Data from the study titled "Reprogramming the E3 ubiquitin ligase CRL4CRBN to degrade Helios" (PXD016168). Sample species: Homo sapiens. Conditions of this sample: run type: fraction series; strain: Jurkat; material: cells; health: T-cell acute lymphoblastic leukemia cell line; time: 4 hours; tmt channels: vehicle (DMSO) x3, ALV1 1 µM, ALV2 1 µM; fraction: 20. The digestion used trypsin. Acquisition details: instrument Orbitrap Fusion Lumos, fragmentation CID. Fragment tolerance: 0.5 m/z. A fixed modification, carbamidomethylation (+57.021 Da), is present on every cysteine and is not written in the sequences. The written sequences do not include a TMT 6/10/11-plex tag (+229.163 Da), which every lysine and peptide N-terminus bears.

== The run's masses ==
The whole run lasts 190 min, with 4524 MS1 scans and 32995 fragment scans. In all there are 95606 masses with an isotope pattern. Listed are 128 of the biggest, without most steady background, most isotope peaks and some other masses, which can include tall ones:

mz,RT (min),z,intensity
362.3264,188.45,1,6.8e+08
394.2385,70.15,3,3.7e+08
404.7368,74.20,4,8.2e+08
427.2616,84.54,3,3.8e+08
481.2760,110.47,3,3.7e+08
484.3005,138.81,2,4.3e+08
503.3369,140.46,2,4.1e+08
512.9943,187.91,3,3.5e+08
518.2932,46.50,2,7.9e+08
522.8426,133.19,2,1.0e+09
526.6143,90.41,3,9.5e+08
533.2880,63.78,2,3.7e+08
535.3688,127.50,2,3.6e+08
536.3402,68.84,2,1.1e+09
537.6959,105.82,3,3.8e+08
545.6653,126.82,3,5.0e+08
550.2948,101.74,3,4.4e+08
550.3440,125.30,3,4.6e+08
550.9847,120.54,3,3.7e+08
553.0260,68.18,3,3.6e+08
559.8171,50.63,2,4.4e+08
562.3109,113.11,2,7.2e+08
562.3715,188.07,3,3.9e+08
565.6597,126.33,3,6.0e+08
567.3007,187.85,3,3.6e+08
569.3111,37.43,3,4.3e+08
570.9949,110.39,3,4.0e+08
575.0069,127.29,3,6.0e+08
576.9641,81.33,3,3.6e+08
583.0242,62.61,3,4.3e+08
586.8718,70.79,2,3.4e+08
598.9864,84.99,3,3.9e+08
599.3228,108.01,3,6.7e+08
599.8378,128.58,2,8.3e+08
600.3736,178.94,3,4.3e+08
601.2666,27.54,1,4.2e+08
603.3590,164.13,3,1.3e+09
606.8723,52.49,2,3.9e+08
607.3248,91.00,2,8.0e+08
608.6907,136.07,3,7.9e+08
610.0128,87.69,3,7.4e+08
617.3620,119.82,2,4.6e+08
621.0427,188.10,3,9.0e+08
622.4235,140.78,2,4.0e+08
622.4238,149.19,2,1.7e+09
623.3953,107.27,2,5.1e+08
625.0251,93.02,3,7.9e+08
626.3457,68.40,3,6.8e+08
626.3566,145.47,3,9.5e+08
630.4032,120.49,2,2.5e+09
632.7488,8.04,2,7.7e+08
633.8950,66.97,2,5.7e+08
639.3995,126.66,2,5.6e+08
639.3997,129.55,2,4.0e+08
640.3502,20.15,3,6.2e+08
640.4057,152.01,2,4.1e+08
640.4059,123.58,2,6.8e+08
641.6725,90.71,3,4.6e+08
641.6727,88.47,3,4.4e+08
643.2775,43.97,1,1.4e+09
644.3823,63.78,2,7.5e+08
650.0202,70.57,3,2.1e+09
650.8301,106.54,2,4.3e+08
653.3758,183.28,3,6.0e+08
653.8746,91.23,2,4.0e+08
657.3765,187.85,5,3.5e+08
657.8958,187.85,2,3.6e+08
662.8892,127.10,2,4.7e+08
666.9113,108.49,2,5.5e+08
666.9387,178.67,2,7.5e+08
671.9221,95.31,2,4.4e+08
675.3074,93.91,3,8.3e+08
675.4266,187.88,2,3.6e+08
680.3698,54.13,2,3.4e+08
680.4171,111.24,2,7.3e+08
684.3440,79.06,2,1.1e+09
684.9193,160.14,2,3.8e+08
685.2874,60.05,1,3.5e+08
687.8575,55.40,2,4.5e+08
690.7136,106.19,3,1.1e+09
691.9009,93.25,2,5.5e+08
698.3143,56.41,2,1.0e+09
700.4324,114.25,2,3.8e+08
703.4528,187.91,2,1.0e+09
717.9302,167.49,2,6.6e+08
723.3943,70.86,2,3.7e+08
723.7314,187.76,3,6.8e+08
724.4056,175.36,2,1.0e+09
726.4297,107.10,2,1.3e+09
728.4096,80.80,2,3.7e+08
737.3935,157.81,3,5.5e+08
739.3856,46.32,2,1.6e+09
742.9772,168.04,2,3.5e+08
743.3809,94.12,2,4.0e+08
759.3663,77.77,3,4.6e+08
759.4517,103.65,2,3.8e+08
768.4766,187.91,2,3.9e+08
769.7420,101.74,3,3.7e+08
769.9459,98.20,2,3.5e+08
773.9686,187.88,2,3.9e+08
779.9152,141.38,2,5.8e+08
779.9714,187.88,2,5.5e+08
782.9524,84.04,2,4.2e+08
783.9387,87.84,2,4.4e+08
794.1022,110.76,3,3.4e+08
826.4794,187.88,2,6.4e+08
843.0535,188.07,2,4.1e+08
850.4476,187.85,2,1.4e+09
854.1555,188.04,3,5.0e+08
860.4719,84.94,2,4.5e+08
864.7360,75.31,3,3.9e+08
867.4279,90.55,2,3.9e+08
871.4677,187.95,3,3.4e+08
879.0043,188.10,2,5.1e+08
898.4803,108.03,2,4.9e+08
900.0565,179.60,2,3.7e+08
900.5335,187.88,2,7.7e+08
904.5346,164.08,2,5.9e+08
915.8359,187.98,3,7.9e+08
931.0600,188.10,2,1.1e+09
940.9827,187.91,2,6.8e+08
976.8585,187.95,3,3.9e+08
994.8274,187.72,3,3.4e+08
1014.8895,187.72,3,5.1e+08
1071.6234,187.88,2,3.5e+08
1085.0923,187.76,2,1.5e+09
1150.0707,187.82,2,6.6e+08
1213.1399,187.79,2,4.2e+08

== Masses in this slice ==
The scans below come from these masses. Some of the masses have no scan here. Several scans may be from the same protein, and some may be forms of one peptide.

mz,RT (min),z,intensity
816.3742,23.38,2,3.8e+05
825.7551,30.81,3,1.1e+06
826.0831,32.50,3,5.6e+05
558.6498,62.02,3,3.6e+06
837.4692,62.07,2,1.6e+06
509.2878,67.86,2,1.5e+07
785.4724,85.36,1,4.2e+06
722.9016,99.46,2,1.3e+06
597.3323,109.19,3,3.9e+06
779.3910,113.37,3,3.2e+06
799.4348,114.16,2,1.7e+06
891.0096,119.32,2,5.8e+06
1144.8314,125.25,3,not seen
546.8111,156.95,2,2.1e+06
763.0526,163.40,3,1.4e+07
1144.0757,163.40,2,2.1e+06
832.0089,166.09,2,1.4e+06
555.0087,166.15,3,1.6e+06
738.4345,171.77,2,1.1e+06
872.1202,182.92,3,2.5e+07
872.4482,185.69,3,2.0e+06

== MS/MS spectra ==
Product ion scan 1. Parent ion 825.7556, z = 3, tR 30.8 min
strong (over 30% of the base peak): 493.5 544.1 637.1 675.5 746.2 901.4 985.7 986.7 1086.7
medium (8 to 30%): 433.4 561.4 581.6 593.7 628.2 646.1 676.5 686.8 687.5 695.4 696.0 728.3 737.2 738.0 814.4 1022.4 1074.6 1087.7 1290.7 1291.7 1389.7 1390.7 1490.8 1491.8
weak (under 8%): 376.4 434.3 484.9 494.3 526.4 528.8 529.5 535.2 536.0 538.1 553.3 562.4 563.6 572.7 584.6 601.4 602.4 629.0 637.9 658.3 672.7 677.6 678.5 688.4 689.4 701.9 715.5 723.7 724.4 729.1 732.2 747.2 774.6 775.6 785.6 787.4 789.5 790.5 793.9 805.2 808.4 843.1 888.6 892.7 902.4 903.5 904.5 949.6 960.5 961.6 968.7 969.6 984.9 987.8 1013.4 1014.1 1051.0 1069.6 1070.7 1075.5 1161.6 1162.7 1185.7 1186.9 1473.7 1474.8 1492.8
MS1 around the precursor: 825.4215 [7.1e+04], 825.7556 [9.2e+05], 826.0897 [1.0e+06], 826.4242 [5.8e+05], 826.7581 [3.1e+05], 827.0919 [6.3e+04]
Rank 1: QNESTNGNSEVTPNVNQGK (99%)
Source protein: Retroelement silencing factor 1 (RESF1, Q9HCM1)
Ions assigned: 376.4: y1; 433.4: y2; 434.3: y2 isotope; 493.5: y7^2+; 544.1: y8^2+; 561.4: y3; 562.4: y3 isotope; 581.6: b9^2+; 593.7: y9^2+; 601.4: b3; 602.4: b3 isotope; 637.1: b10-H2O^2+; 646.1: b10^2+; 675.5: y4; 676.5: y4 isotope; 695.4: b11^2+; 746.2: b12^2+; 774.6: y5; 789.5: b5; 790.5: b5 isotope; 888.6: y6; 901.4: b15^2+; 903.5: b6; 904.5: b6 isotope; 960.5: b7; 985.7: y7; 986.7: y7 isotope; 1022.4: b17^2+; 1074.6: b8; 1075.5: b8 isotope; 1086.7: y8; 1087.7: y8 isotope; 1161.6: b9; 1162.7: b9 isotope; 1185.7: y9; 1290.7: b10; 1389.7: b11; 1473.7: b12-NH3; 1474.8: b12-NH3 isotope; 1490.8: b12

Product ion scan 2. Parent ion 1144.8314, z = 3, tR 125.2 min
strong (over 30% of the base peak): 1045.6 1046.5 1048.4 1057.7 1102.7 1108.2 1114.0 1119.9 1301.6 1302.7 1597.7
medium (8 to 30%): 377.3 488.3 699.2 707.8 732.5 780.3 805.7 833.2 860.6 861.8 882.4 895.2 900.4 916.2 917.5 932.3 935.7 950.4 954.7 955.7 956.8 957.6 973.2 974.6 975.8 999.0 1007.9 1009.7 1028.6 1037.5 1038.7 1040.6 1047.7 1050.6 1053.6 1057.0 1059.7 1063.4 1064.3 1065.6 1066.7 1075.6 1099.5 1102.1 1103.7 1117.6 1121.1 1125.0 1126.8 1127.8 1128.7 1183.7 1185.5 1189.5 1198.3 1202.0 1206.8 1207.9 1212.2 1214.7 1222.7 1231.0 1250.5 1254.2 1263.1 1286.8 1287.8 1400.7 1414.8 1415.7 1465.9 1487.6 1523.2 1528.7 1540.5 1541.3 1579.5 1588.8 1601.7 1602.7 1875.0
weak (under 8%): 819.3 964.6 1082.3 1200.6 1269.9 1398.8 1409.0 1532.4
Rank 1: no reliable match

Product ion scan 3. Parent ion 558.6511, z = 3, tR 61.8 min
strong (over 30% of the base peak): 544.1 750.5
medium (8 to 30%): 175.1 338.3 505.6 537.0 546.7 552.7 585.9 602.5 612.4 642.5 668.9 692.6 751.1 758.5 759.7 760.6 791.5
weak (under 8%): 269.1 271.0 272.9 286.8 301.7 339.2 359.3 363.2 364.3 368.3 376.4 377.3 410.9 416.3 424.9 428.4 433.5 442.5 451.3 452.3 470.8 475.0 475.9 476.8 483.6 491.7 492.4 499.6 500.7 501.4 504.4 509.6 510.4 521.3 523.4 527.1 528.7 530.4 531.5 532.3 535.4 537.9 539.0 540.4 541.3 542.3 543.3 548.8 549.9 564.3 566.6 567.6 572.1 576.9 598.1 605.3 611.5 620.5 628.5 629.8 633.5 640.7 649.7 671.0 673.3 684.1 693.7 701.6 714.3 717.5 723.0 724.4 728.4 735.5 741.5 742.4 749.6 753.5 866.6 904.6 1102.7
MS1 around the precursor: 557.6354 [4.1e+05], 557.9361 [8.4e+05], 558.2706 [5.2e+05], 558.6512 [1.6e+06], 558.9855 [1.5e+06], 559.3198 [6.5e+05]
Rank 1: GERPTLVSTLTDR (99%)
Source protein: [F-actin]-monooxygenase MICAL3 (MICAL3, Q7RTP6)
Ions assigned: 175.1: y1; 416.3: b2; 504.4: y4; 544.1: a3; 552.7: precursor-H2O^3+; 585.9: b9^2+; 605.3: y5; 642.5: b10^2+; 692.6: y6 or b11^2+; 750.5: b12^2+; 791.5: y7; 904.6: y8; 1102.7: y10

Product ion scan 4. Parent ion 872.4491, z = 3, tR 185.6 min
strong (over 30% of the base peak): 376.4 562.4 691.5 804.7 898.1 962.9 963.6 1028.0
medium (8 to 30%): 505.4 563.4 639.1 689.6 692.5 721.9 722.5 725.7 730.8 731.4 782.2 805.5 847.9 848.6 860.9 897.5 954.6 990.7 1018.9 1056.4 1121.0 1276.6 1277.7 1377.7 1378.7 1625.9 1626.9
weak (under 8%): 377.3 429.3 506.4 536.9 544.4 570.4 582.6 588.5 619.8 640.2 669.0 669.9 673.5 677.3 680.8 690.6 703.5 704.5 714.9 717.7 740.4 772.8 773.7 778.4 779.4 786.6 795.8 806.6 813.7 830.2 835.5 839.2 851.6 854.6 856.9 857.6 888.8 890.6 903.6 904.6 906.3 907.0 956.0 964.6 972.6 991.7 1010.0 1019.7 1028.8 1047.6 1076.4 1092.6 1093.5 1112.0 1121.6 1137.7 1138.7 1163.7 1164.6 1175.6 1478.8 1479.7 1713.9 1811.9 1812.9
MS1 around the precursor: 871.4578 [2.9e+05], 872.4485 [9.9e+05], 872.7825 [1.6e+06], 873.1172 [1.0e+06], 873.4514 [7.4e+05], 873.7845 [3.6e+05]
Rank 1: SASLDN(deam)GGCALTTFSVLEGEK (90%)
Source protein: Sterol O-acyltransferase 1 (SOAT1, P35610)
Ions assigned: 376.4: y1; 377.3: y1 isotope; 505.4: y2; 506.4: y2 isotope; 544.4: y3-H2O; 562.4: y3; 563.4: y3 isotope; 570.4: b4-H2O; 588.5: b4; 639.1: b11^2+; 673.5: y4-H2O; 689.6: b12^2+; 691.5: y4; 692.5: y4 isotope; 703.5: b5; 704.5: b5 isotope; 730.8: b13-H2O^2+; 786.6: y5-H2O; 804.7: y5 or b14-H2O^2+; 847.9: b15-H2O^2+; 897.5: b16-H2O^2+; 903.6: y6; 962.9: b17^2+; 990.7: y7; 991.7: y7 isotope; 1028.0: b18^2+; 1056.4: b19^2+; 1092.6: b9; 1093.5: b9 isotope; 1121.0: b20^2+; 1137.7: y8; 1138.7: y8 isotope; 1163.7: b10; 1164.6: b10 isotope; 1276.6: b11; 1377.7: b12; 1378.7: b12 isotope; 1478.8: b13; 1479.7: b13 isotope; 1625.9: b14; 1811.9: b16

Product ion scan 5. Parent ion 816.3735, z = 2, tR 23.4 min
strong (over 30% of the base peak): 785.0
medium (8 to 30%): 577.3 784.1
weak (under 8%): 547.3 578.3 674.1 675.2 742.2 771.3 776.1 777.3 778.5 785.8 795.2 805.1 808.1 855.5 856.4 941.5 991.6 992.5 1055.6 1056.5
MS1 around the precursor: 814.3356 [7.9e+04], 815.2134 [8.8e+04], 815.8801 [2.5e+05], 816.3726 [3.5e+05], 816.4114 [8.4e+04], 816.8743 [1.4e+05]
Rank 1: M(ox)GITEYN(deam)NQCR (40%)
Source protein: Isoleucine--tRNA ligase, cytoplasmic (IARS1, P41252), if the peptide is right
Ions assigned: 577.3: y4; 1055.6: b7

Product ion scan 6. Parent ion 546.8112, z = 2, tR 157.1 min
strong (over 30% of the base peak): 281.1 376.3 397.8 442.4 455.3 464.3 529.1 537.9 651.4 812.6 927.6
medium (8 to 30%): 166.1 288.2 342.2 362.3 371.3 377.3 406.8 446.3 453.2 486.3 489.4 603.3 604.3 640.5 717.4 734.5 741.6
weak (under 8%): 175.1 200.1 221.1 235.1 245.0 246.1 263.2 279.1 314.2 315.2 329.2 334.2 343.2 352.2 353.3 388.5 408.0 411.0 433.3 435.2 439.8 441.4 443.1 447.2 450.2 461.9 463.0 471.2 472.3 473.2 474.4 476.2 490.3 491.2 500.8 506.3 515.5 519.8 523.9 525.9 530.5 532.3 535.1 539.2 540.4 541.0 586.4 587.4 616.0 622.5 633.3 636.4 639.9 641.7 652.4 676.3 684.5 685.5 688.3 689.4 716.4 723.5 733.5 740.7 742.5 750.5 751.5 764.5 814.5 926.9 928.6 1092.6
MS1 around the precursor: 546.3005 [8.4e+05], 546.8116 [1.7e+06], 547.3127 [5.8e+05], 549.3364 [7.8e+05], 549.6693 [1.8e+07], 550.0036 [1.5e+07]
Rank 1: VLPTTADF (99%)
Source protein: Isoleucine--tRNA ligase, cytoplasmic (IARS1, P41252)
Ions assigned: 166.1: y1; 263.2: y2-H2O; 281.1: y2; 329.2: b1; 334.2: y3-H2O; 352.2: y3; 442.4: b2; 453.2: y4; 537.9: precursor-H2O^2+; 633.3: y6-H2O; 640.5: b4; 641.7: b4 isotope; 651.4: y6; 652.4: y6 isotope; 723.5: b5-H2O; 741.6: b5; 742.5: b5 isotope; 764.5: y7; 812.6: b6; 927.6: b7; 928.6: b7 isotope

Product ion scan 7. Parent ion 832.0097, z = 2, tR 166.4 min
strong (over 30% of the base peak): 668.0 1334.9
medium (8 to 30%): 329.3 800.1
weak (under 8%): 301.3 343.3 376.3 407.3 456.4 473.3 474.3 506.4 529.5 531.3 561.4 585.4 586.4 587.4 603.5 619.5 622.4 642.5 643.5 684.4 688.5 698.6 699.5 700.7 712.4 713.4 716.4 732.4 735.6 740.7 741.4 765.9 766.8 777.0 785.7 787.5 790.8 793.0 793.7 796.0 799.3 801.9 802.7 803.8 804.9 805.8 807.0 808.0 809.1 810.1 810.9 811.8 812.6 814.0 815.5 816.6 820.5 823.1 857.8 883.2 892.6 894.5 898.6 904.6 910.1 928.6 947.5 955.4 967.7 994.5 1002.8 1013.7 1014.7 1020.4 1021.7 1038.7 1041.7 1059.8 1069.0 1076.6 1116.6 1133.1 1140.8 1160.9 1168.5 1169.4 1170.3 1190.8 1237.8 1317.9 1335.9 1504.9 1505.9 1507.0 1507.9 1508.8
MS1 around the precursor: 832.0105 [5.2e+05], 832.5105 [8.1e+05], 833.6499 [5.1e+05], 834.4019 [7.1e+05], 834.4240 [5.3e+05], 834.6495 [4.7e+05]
Rank 1: VPPVIVLENQGLR (99%)
Source protein: ER membrane protein complex subunit 9 (EMC9, Q9Y3B6)
Ions assigned: 301.3: a1; 329.3: b1; 473.3: y4; 474.3: y4 isotope; 587.4: y5; 619.5: y11^2+; 622.4: b4; 668.0: y12^2+; 716.4: y6; 823.1: precursor-H2O^2+; 928.6: y8; 1041.7: y9; 1076.6: b8; 1140.8: y10; 1190.8: b9; 1237.8: y11; 1334.9: y12; 1335.9: y12 isotope

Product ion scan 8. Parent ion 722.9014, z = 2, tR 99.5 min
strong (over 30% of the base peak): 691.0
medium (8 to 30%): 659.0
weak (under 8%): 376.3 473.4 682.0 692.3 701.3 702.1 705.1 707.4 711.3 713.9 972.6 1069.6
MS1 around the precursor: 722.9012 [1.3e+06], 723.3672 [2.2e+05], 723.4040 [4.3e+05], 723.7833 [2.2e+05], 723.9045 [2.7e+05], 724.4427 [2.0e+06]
Rank 1: M(ox)FGM(ox)VLEK (60%); NEQHTVMK (15%)
More than one peptide fits the precursor and some of the fragments.
Source protein: Exportin-2 (CSE1L, P55060), if the peptide is right
Ions assigned, assuming the first: 376.3: y1; 713.9: precursor-H2O^2+; 1069.6: b7

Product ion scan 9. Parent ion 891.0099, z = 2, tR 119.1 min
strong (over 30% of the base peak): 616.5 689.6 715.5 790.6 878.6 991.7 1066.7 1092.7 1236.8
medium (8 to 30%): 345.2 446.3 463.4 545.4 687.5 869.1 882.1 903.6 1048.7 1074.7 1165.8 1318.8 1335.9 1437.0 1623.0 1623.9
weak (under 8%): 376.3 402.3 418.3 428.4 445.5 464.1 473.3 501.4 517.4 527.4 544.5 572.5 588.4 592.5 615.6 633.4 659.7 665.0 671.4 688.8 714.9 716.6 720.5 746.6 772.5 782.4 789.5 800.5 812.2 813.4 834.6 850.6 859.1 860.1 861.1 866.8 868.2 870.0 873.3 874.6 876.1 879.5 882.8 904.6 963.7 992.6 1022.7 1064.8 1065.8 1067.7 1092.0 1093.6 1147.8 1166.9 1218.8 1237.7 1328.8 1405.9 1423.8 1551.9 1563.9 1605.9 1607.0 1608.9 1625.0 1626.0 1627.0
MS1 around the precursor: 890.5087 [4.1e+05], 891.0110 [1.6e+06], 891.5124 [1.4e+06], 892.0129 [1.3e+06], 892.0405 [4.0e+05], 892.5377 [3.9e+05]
Rank 1: DTVAVYLTPESK (99%)
Source protein: Exocyst complex component 2 (EXOC2, Q96KP1)
Ions assigned: 345.2: b1; 376.3: y1; 418.3: a2; 428.4: b2-H2O; 446.3: b2; 463.4: y2; 517.4: a3; 527.4: b3-H2O; 545.4: b3; 588.4: a4; 592.5: y3; 616.5: b4; 687.5: a5; 689.6: y4; 715.5: b5; 716.6: b5 isotope; 772.5: y5-H2O; 790.6: y5; 850.6: a6; 878.6: b6; 879.5: b6 isotope; 882.1: precursor-H2O^2+; 903.6: y6; 904.6: y6 isotope; 963.7: a7; 991.7: b7; 992.6: b7 isotope; 1048.7: y7-H2O; 1064.8: a8; 1066.7: y7; 1067.7: y7 isotope; 1074.7: b8-H2O; 1092.7: b8; 1093.6: b8 isotope; 1165.8: y8; 1166.9: y8 isotope; 1236.8: y9; 1237.7: y9 isotope; 1318.8: b10; 1335.9: y10; 1405.9: b11; 1437.0: y11

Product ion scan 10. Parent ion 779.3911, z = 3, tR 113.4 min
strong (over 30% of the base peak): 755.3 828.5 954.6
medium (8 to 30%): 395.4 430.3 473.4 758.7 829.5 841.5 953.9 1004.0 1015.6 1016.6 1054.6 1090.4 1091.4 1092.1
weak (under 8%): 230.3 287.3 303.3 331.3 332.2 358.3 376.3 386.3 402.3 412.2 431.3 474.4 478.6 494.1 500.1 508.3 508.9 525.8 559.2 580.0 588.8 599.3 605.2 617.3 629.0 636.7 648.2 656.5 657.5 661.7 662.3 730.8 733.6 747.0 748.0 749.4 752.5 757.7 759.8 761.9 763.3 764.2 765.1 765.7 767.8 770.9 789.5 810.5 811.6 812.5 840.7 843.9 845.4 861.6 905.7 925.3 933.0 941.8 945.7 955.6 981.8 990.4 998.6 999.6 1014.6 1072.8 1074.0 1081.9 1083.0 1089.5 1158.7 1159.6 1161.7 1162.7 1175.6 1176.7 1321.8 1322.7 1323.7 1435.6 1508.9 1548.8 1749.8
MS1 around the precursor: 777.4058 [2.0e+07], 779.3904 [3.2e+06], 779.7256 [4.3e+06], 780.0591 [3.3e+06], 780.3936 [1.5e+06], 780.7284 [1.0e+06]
Rank 1: TVPEGDWFCPECRPK (99%)
Source protein: Bromodomain adjacent to zinc finger domain protein 1A (BAZ1A, Q9NRL2)
Ions assigned: 303.3: a1; 331.3: b1; 376.3: y1; 395.4: y4^2+; 402.3: a2; 430.3: b2; 431.3: b2 isotope; 473.4: y2; 474.4: y2 isotope; 656.5: b4; 755.3: y9^2+; 789.5: y4; 812.5: y10^2+; 828.5: b6; 829.5: b6 isotope; 953.9: y13^2+; 998.6: y6-NH3; 999.6: y6-NH3 isotope; 1014.6: b7; 1015.6: y6; 1016.6: y6 isotope; 1161.7: b8; 1175.6: y7; 1321.8: b9; 1322.7: y8; 1323.7: y8 isotope

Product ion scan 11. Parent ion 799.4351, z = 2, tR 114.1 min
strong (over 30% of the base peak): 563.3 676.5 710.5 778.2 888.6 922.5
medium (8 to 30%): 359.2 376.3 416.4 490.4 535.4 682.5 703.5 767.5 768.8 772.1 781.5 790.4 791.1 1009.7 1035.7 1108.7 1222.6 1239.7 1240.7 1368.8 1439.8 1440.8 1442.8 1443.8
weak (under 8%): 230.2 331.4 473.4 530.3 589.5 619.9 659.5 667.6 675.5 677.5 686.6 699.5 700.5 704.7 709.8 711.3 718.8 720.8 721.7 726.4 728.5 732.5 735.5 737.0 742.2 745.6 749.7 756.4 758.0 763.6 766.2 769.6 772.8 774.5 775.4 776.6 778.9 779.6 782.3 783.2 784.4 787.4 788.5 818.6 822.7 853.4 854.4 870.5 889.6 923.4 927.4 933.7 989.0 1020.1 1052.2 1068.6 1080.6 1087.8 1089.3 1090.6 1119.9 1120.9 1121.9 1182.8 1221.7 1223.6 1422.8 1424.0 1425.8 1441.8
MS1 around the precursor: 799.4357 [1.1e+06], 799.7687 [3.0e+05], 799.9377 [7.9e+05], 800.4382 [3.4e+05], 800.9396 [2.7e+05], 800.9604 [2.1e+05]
Rank 1: Q(deam)GFFPDSVNK (99%)
Source protein: Apolipoprotein B-100 (APOB, P04114)
Ions assigned: 331.4: a1; 359.2: b1; 376.3: y1; 416.4: b2; 473.4: y2-NH3; 490.4: y2; 535.4: a3; 563.3: b3; 589.5: y3; 659.5: y4-NH3; 676.5: y4; 677.5: y4 isotope; 682.5: a4; 710.5: b4; 711.3: b4 isotope; 774.5: y5-NH3; 775.4: y5-NH3 isotope; 870.5: y6-H2O; 888.6: y6; 889.6: y6 isotope; 922.5: b6; 923.4: b6 isotope; 1009.7: b7; 1035.7: y7; 1080.6: a8; 1090.6: b8-H2O; 1108.7: b8; 1182.8: y8; 1221.7: y9-H2O; 1222.6: b9; 1223.6: b9 isotope; 1239.7: y9; 1240.7: y9 isotope

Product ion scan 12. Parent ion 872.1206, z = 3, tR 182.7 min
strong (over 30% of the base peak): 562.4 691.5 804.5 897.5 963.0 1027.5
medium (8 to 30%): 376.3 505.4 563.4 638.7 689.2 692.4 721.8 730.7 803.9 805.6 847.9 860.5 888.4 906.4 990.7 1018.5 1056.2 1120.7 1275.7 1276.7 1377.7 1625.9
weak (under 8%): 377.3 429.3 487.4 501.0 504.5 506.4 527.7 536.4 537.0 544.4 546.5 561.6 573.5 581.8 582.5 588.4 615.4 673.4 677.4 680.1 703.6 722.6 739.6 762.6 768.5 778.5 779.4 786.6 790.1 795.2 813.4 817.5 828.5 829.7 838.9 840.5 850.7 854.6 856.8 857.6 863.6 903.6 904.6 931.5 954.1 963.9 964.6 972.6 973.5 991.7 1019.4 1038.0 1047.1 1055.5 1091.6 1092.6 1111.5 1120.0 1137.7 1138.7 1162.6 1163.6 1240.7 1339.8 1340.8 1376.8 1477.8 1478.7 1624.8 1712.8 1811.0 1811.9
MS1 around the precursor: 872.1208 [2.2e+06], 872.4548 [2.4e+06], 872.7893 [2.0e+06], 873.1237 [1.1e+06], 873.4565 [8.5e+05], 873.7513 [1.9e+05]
Relative to scan 4, this peptide measures about 0.99 Da lighter. Shared peaks include scan 4's b17^2+, y1, y2, y3, y4, y6, y7 and y8.
Rank 1: SASLDNGGCALTTFSVLEGEK (99%)
Source protein: Sterol O-acyltransferase 1 (SOAT1, P35610)
Ions assigned: 376.3: y1; 377.3: y1 isotope; 505.4: y2; 506.4: y2 isotope; 544.4: y3-H2O; 562.4: y3; 563.4: y3 isotope; 581.8: b10^2+; 588.4: b4; 638.7: b11^2+; 673.4: y4-H2O; 689.2: b12^2+; 691.5: y4; 692.4: y4 isotope; 703.6: b5; 739.6: b13^2+; 762.6: y12^2+; 786.6: y5-H2O; 803.9: b14-H2O^2+; 804.5: y5; 805.6: y5 isotope; 817.5: b6; 847.9: b15-H2O^2+ or b15-NH3^2+; 903.6: y6; 904.6: y6 isotope; 906.4: b16^2+; 931.5: b8; 963.0: b17^2+; 972.6: y7-H2O; 990.7: y7; 991.7: y7 isotope; 1018.5: b18-H2O^2+ or b18-NH3^2+; 1091.6: b9; 1092.6: b9 isotope; 1137.7: y8; 1162.6: b10; 1163.6: b10 isotope; 1275.7: b11; 1276.7: b11 isotope; 1339.8: y10; 1376.8: b12; 1477.8: b13; 1478.7: b13 isotope; 1624.8: b14; 1811.0: b16

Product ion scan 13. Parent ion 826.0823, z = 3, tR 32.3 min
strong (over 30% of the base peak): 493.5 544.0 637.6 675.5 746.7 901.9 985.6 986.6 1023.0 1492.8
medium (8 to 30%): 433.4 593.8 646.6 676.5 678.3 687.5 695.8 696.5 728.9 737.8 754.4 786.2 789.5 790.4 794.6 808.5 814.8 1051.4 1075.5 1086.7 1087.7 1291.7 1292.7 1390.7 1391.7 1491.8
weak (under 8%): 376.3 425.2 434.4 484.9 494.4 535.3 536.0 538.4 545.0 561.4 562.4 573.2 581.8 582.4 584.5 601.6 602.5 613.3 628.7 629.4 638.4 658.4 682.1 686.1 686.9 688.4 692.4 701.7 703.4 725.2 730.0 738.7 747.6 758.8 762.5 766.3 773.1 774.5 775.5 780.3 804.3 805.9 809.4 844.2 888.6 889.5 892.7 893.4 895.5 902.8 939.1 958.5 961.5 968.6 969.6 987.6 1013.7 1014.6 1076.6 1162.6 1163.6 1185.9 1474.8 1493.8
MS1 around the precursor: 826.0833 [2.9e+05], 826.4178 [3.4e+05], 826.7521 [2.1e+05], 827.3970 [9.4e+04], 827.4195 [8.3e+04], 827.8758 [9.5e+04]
Relative to scan 1, the neutral mass is about 0.98 Da heavier. Shared peaks include that scan's y5, y6, y7, y7^2+, y8, y8^2+, y9 and y9^2+.
Rank 1: QNESTN(deam)GNSEVTPNVNQGK (85%)
Source protein: Retroelement silencing factor 1 (RESF1, Q9HCM1)
Ions assigned: 376.3: y1; 433.4: y2; 434.4: y2 isotope; 493.5: y7^2+; 544.0: y8^2+; 561.4: y3; 593.8: y9^2+; 637.6: b10-H2O^2+; 646.6: b10^2+; 675.5: y4; 676.5: y4 isotope; 695.8: b11^2+; 746.7: b12^2+; 774.5: y5; 775.5: y5 isotope; 789.5: b5; 888.6: y6; 901.9: b15^2+; 958.5: b16^2+; 961.5: b7; 968.6: y7-NH3; 969.6: y7-NH3 isotope; 985.6: y7; 986.6: y7 isotope; 1075.5: b8; 1086.7: y8; 1162.6: b9; 1163.6: b9 isotope; 1185.9: y9; 1291.7: b10; 1390.7: b11; 1491.8: b12

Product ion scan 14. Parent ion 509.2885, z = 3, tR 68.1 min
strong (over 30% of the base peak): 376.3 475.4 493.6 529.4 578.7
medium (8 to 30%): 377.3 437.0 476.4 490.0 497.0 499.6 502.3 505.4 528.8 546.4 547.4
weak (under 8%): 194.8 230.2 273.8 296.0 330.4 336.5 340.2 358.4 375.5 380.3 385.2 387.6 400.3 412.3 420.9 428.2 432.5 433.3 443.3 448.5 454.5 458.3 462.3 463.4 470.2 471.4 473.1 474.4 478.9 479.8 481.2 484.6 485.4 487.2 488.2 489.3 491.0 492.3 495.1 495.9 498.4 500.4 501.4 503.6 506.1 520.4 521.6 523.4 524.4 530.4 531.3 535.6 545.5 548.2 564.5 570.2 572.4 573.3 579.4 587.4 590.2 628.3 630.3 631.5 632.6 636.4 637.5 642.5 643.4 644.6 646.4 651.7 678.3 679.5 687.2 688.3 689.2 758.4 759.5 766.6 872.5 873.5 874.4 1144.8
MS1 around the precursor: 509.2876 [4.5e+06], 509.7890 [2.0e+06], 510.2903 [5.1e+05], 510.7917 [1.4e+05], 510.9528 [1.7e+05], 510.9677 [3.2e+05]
Rank 1: no reliable match

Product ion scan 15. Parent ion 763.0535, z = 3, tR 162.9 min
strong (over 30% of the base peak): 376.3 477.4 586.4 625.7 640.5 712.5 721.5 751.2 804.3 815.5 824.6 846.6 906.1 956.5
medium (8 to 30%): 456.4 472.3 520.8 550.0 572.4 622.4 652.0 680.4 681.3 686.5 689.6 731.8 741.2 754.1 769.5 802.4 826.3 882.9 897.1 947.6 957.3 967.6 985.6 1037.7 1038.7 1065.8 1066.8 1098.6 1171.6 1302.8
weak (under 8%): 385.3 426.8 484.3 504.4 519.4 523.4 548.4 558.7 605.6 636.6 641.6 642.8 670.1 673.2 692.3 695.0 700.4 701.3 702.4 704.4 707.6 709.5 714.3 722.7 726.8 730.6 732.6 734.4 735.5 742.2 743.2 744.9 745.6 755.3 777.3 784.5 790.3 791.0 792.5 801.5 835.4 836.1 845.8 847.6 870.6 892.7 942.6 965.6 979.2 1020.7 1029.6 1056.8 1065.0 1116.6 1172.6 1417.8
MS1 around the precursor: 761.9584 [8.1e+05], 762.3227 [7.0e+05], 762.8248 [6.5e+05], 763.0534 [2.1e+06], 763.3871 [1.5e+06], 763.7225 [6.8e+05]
Rank 1: LLTECPPMMDTEYTK (99%)
Source protein: Exportin-2 (CSE1L, P55060)
Ions assigned: 376.3: y1; 385.3: y4^2+; 456.4: b2; 477.4: y2; 520.8: b7^2+; 550.0: y7-H2O^2+; 586.4: b8^2+; 622.4: y3-H2O; 640.5: y3; 641.6: y3 isotope; 652.0: b9^2+; 686.5: b4; 709.5: b10^2+; 721.5: y10^2+; 751.2: b11-H2O^2+; 769.5: y4; 801.5: y11^2+; 815.5: b12-H2O^2+; 824.6: b12^2+; 846.6: b5; 847.6: b5 isotope; 870.6: y5; 897.1: b13-H2O^2+; 906.1: b13^2+; 947.6: b14-H2O^2+; 956.5: b14^2+; 967.6: y6-H2O; 985.6: y6; 1098.6: y7-H2O; 1116.6: y7; 1171.6: b8; 1172.6: b8 isotope; 1302.8: b9; 1417.8: b10

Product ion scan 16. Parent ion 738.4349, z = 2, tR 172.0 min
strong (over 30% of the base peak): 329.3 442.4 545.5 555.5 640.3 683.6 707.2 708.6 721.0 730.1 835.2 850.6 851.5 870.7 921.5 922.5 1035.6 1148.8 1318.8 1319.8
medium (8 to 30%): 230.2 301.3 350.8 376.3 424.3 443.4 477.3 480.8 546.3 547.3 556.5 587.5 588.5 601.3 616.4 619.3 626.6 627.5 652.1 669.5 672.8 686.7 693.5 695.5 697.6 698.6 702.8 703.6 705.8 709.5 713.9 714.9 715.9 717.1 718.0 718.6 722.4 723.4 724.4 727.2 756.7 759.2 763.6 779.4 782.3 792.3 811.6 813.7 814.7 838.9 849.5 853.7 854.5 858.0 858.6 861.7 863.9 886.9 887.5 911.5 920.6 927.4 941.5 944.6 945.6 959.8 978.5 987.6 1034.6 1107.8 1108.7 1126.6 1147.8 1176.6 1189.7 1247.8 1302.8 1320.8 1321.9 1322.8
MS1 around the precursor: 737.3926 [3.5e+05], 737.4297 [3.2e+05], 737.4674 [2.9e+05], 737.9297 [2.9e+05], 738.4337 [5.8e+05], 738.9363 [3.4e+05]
Rank 1: VILAACSPFLR (90%)
Source protein: Zinc finger and BTB domain-containing protein 12 (ZBTB12, Q9Y330)
Ions assigned: 301.3: a1; 329.3: b1; 442.4: b2; 443.4: b2 isotope; 555.5: b3; 626.6: b4; 697.6: b5; 779.4: y6; 850.6: y7; 921.5: y8; 944.6: b7; 1034.6: y9; 1147.8: y10

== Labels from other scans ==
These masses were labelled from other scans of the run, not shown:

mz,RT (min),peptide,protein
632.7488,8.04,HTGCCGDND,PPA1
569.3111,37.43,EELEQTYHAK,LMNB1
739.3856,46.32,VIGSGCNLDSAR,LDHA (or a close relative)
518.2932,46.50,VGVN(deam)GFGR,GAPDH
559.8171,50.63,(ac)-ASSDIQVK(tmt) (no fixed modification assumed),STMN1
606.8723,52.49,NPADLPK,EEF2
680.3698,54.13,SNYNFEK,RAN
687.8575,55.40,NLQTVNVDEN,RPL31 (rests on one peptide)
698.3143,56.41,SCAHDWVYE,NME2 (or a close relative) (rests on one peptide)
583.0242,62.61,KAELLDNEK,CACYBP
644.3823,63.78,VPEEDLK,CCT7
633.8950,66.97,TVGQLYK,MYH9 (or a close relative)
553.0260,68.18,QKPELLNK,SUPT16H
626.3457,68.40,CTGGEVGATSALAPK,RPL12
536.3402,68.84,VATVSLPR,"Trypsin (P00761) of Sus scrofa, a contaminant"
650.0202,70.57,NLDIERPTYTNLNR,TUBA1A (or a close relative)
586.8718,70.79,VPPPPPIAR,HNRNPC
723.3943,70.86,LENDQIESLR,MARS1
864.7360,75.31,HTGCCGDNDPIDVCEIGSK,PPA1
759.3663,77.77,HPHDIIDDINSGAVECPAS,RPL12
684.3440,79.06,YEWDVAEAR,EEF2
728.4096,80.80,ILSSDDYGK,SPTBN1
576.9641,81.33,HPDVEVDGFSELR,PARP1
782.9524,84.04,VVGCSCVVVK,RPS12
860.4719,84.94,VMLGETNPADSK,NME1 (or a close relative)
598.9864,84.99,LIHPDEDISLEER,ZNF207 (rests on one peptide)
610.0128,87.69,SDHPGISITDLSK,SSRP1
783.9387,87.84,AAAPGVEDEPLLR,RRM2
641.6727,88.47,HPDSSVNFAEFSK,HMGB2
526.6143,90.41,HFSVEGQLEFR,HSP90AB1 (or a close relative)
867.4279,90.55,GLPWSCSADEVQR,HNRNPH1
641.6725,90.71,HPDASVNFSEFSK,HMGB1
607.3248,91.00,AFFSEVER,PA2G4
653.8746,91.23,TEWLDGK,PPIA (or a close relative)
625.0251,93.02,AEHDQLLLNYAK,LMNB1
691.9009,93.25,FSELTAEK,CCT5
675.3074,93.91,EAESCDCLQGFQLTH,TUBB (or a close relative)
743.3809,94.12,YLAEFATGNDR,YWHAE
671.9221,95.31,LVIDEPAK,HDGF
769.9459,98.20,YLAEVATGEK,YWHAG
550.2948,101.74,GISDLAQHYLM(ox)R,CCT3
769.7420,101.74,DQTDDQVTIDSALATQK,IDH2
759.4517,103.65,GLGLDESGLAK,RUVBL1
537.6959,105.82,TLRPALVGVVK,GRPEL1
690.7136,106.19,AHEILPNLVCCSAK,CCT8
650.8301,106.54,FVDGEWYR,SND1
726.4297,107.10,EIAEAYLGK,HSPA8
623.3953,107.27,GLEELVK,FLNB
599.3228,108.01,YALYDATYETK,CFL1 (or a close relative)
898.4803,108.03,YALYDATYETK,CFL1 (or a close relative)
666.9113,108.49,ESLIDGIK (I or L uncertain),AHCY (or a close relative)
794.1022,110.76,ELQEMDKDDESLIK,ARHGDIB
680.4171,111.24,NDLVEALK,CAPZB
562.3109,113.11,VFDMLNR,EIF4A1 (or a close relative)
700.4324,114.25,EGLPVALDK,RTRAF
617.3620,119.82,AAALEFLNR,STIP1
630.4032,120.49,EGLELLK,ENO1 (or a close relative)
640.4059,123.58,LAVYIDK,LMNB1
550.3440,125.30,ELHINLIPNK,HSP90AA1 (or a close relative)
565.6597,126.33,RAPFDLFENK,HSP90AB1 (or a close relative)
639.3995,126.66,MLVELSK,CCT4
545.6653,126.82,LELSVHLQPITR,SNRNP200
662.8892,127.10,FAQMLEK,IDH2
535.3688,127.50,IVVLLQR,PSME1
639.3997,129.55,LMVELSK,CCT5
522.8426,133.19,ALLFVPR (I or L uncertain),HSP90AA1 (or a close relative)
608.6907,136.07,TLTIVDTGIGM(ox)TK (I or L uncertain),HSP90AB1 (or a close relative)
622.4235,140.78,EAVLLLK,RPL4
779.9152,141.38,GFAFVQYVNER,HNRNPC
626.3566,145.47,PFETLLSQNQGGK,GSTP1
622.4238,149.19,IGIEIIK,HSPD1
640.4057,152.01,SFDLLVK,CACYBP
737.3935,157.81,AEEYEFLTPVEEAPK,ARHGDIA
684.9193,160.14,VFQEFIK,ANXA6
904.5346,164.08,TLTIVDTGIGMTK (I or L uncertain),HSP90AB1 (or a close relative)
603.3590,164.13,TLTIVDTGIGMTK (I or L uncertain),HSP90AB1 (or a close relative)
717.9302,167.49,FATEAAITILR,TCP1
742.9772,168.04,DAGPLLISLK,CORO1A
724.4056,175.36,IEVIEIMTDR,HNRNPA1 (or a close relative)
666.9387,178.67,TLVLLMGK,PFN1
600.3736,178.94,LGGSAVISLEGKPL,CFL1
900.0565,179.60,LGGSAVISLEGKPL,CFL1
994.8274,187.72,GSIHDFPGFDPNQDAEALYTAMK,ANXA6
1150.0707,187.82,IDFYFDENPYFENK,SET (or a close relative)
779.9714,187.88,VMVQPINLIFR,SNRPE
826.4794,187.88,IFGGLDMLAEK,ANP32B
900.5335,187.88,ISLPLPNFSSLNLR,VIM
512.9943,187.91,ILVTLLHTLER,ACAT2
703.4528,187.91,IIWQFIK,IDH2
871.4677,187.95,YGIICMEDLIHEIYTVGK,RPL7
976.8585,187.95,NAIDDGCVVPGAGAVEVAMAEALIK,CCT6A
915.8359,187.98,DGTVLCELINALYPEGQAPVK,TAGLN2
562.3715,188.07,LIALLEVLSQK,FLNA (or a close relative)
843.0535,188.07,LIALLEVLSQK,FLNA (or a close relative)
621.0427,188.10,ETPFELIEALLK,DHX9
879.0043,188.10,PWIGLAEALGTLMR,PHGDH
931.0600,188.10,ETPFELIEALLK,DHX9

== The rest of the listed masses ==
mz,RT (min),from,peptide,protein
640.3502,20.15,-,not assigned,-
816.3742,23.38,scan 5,M(ox)GITEYN(deam)NQCR (only a guess),"IARS1, if the peptide is right"
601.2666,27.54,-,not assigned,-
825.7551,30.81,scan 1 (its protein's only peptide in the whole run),QNESTNGNSEVTPNVNQGK,RESF1 (rests on one peptide)
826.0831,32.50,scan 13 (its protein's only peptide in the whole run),QNESTN(deam)GNSEVTPNVNQGK,RESF1 (rests on one peptide)
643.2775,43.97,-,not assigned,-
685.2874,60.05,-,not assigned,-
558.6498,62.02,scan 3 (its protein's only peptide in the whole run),GERPTLVSTLTDR,MICAL3 (rests on one peptide)
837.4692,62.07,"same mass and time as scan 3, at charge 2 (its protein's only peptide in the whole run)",GERPTLVSTLTDR,MICAL3 (rests on one peptide)
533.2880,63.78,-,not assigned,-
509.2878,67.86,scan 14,not assigned,-
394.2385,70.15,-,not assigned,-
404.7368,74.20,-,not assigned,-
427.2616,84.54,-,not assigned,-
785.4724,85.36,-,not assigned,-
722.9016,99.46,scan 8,M(ox)FGM(ox)VLEK (uncertain),"CSE1L, if the peptide is right"
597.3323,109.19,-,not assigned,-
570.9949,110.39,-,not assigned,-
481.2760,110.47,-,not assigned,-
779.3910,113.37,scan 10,TVPEGDWFCPECRPK,BAZ1A
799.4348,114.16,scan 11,Q(deam)GFFPDSVNK,APOB
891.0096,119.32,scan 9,DTVAVYLTPESK,EXOC2
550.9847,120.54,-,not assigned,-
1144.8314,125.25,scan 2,not assigned,-
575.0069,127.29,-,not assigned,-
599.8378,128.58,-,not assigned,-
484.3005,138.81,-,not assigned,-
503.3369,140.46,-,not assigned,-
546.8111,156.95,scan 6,VLPTTADF,IARS1
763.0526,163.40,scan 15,LLTECPPMMDTEYTK,CSE1L
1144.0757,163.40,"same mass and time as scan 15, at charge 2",LLTECPPMMDTEYTK,CSE1L
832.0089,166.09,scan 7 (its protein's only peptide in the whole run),VPPVIVLENQGLR,EMC9 (rests on one peptide)
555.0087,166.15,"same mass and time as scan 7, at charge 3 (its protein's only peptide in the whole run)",VPPVIVLENQGLR,EMC9 (rests on one peptide)
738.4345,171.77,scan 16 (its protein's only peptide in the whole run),VILAACSPFLR,ZBTB12 (rests on one peptide)
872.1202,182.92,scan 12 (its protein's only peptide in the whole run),SASLDNGGCALTTFSVLEGEK,SOAT1 (rests on one peptide)
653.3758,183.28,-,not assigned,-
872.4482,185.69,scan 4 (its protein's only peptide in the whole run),SASLDN(deam)GGCALTTFSVLEGEK,SOAT1 (rests on one peptide)
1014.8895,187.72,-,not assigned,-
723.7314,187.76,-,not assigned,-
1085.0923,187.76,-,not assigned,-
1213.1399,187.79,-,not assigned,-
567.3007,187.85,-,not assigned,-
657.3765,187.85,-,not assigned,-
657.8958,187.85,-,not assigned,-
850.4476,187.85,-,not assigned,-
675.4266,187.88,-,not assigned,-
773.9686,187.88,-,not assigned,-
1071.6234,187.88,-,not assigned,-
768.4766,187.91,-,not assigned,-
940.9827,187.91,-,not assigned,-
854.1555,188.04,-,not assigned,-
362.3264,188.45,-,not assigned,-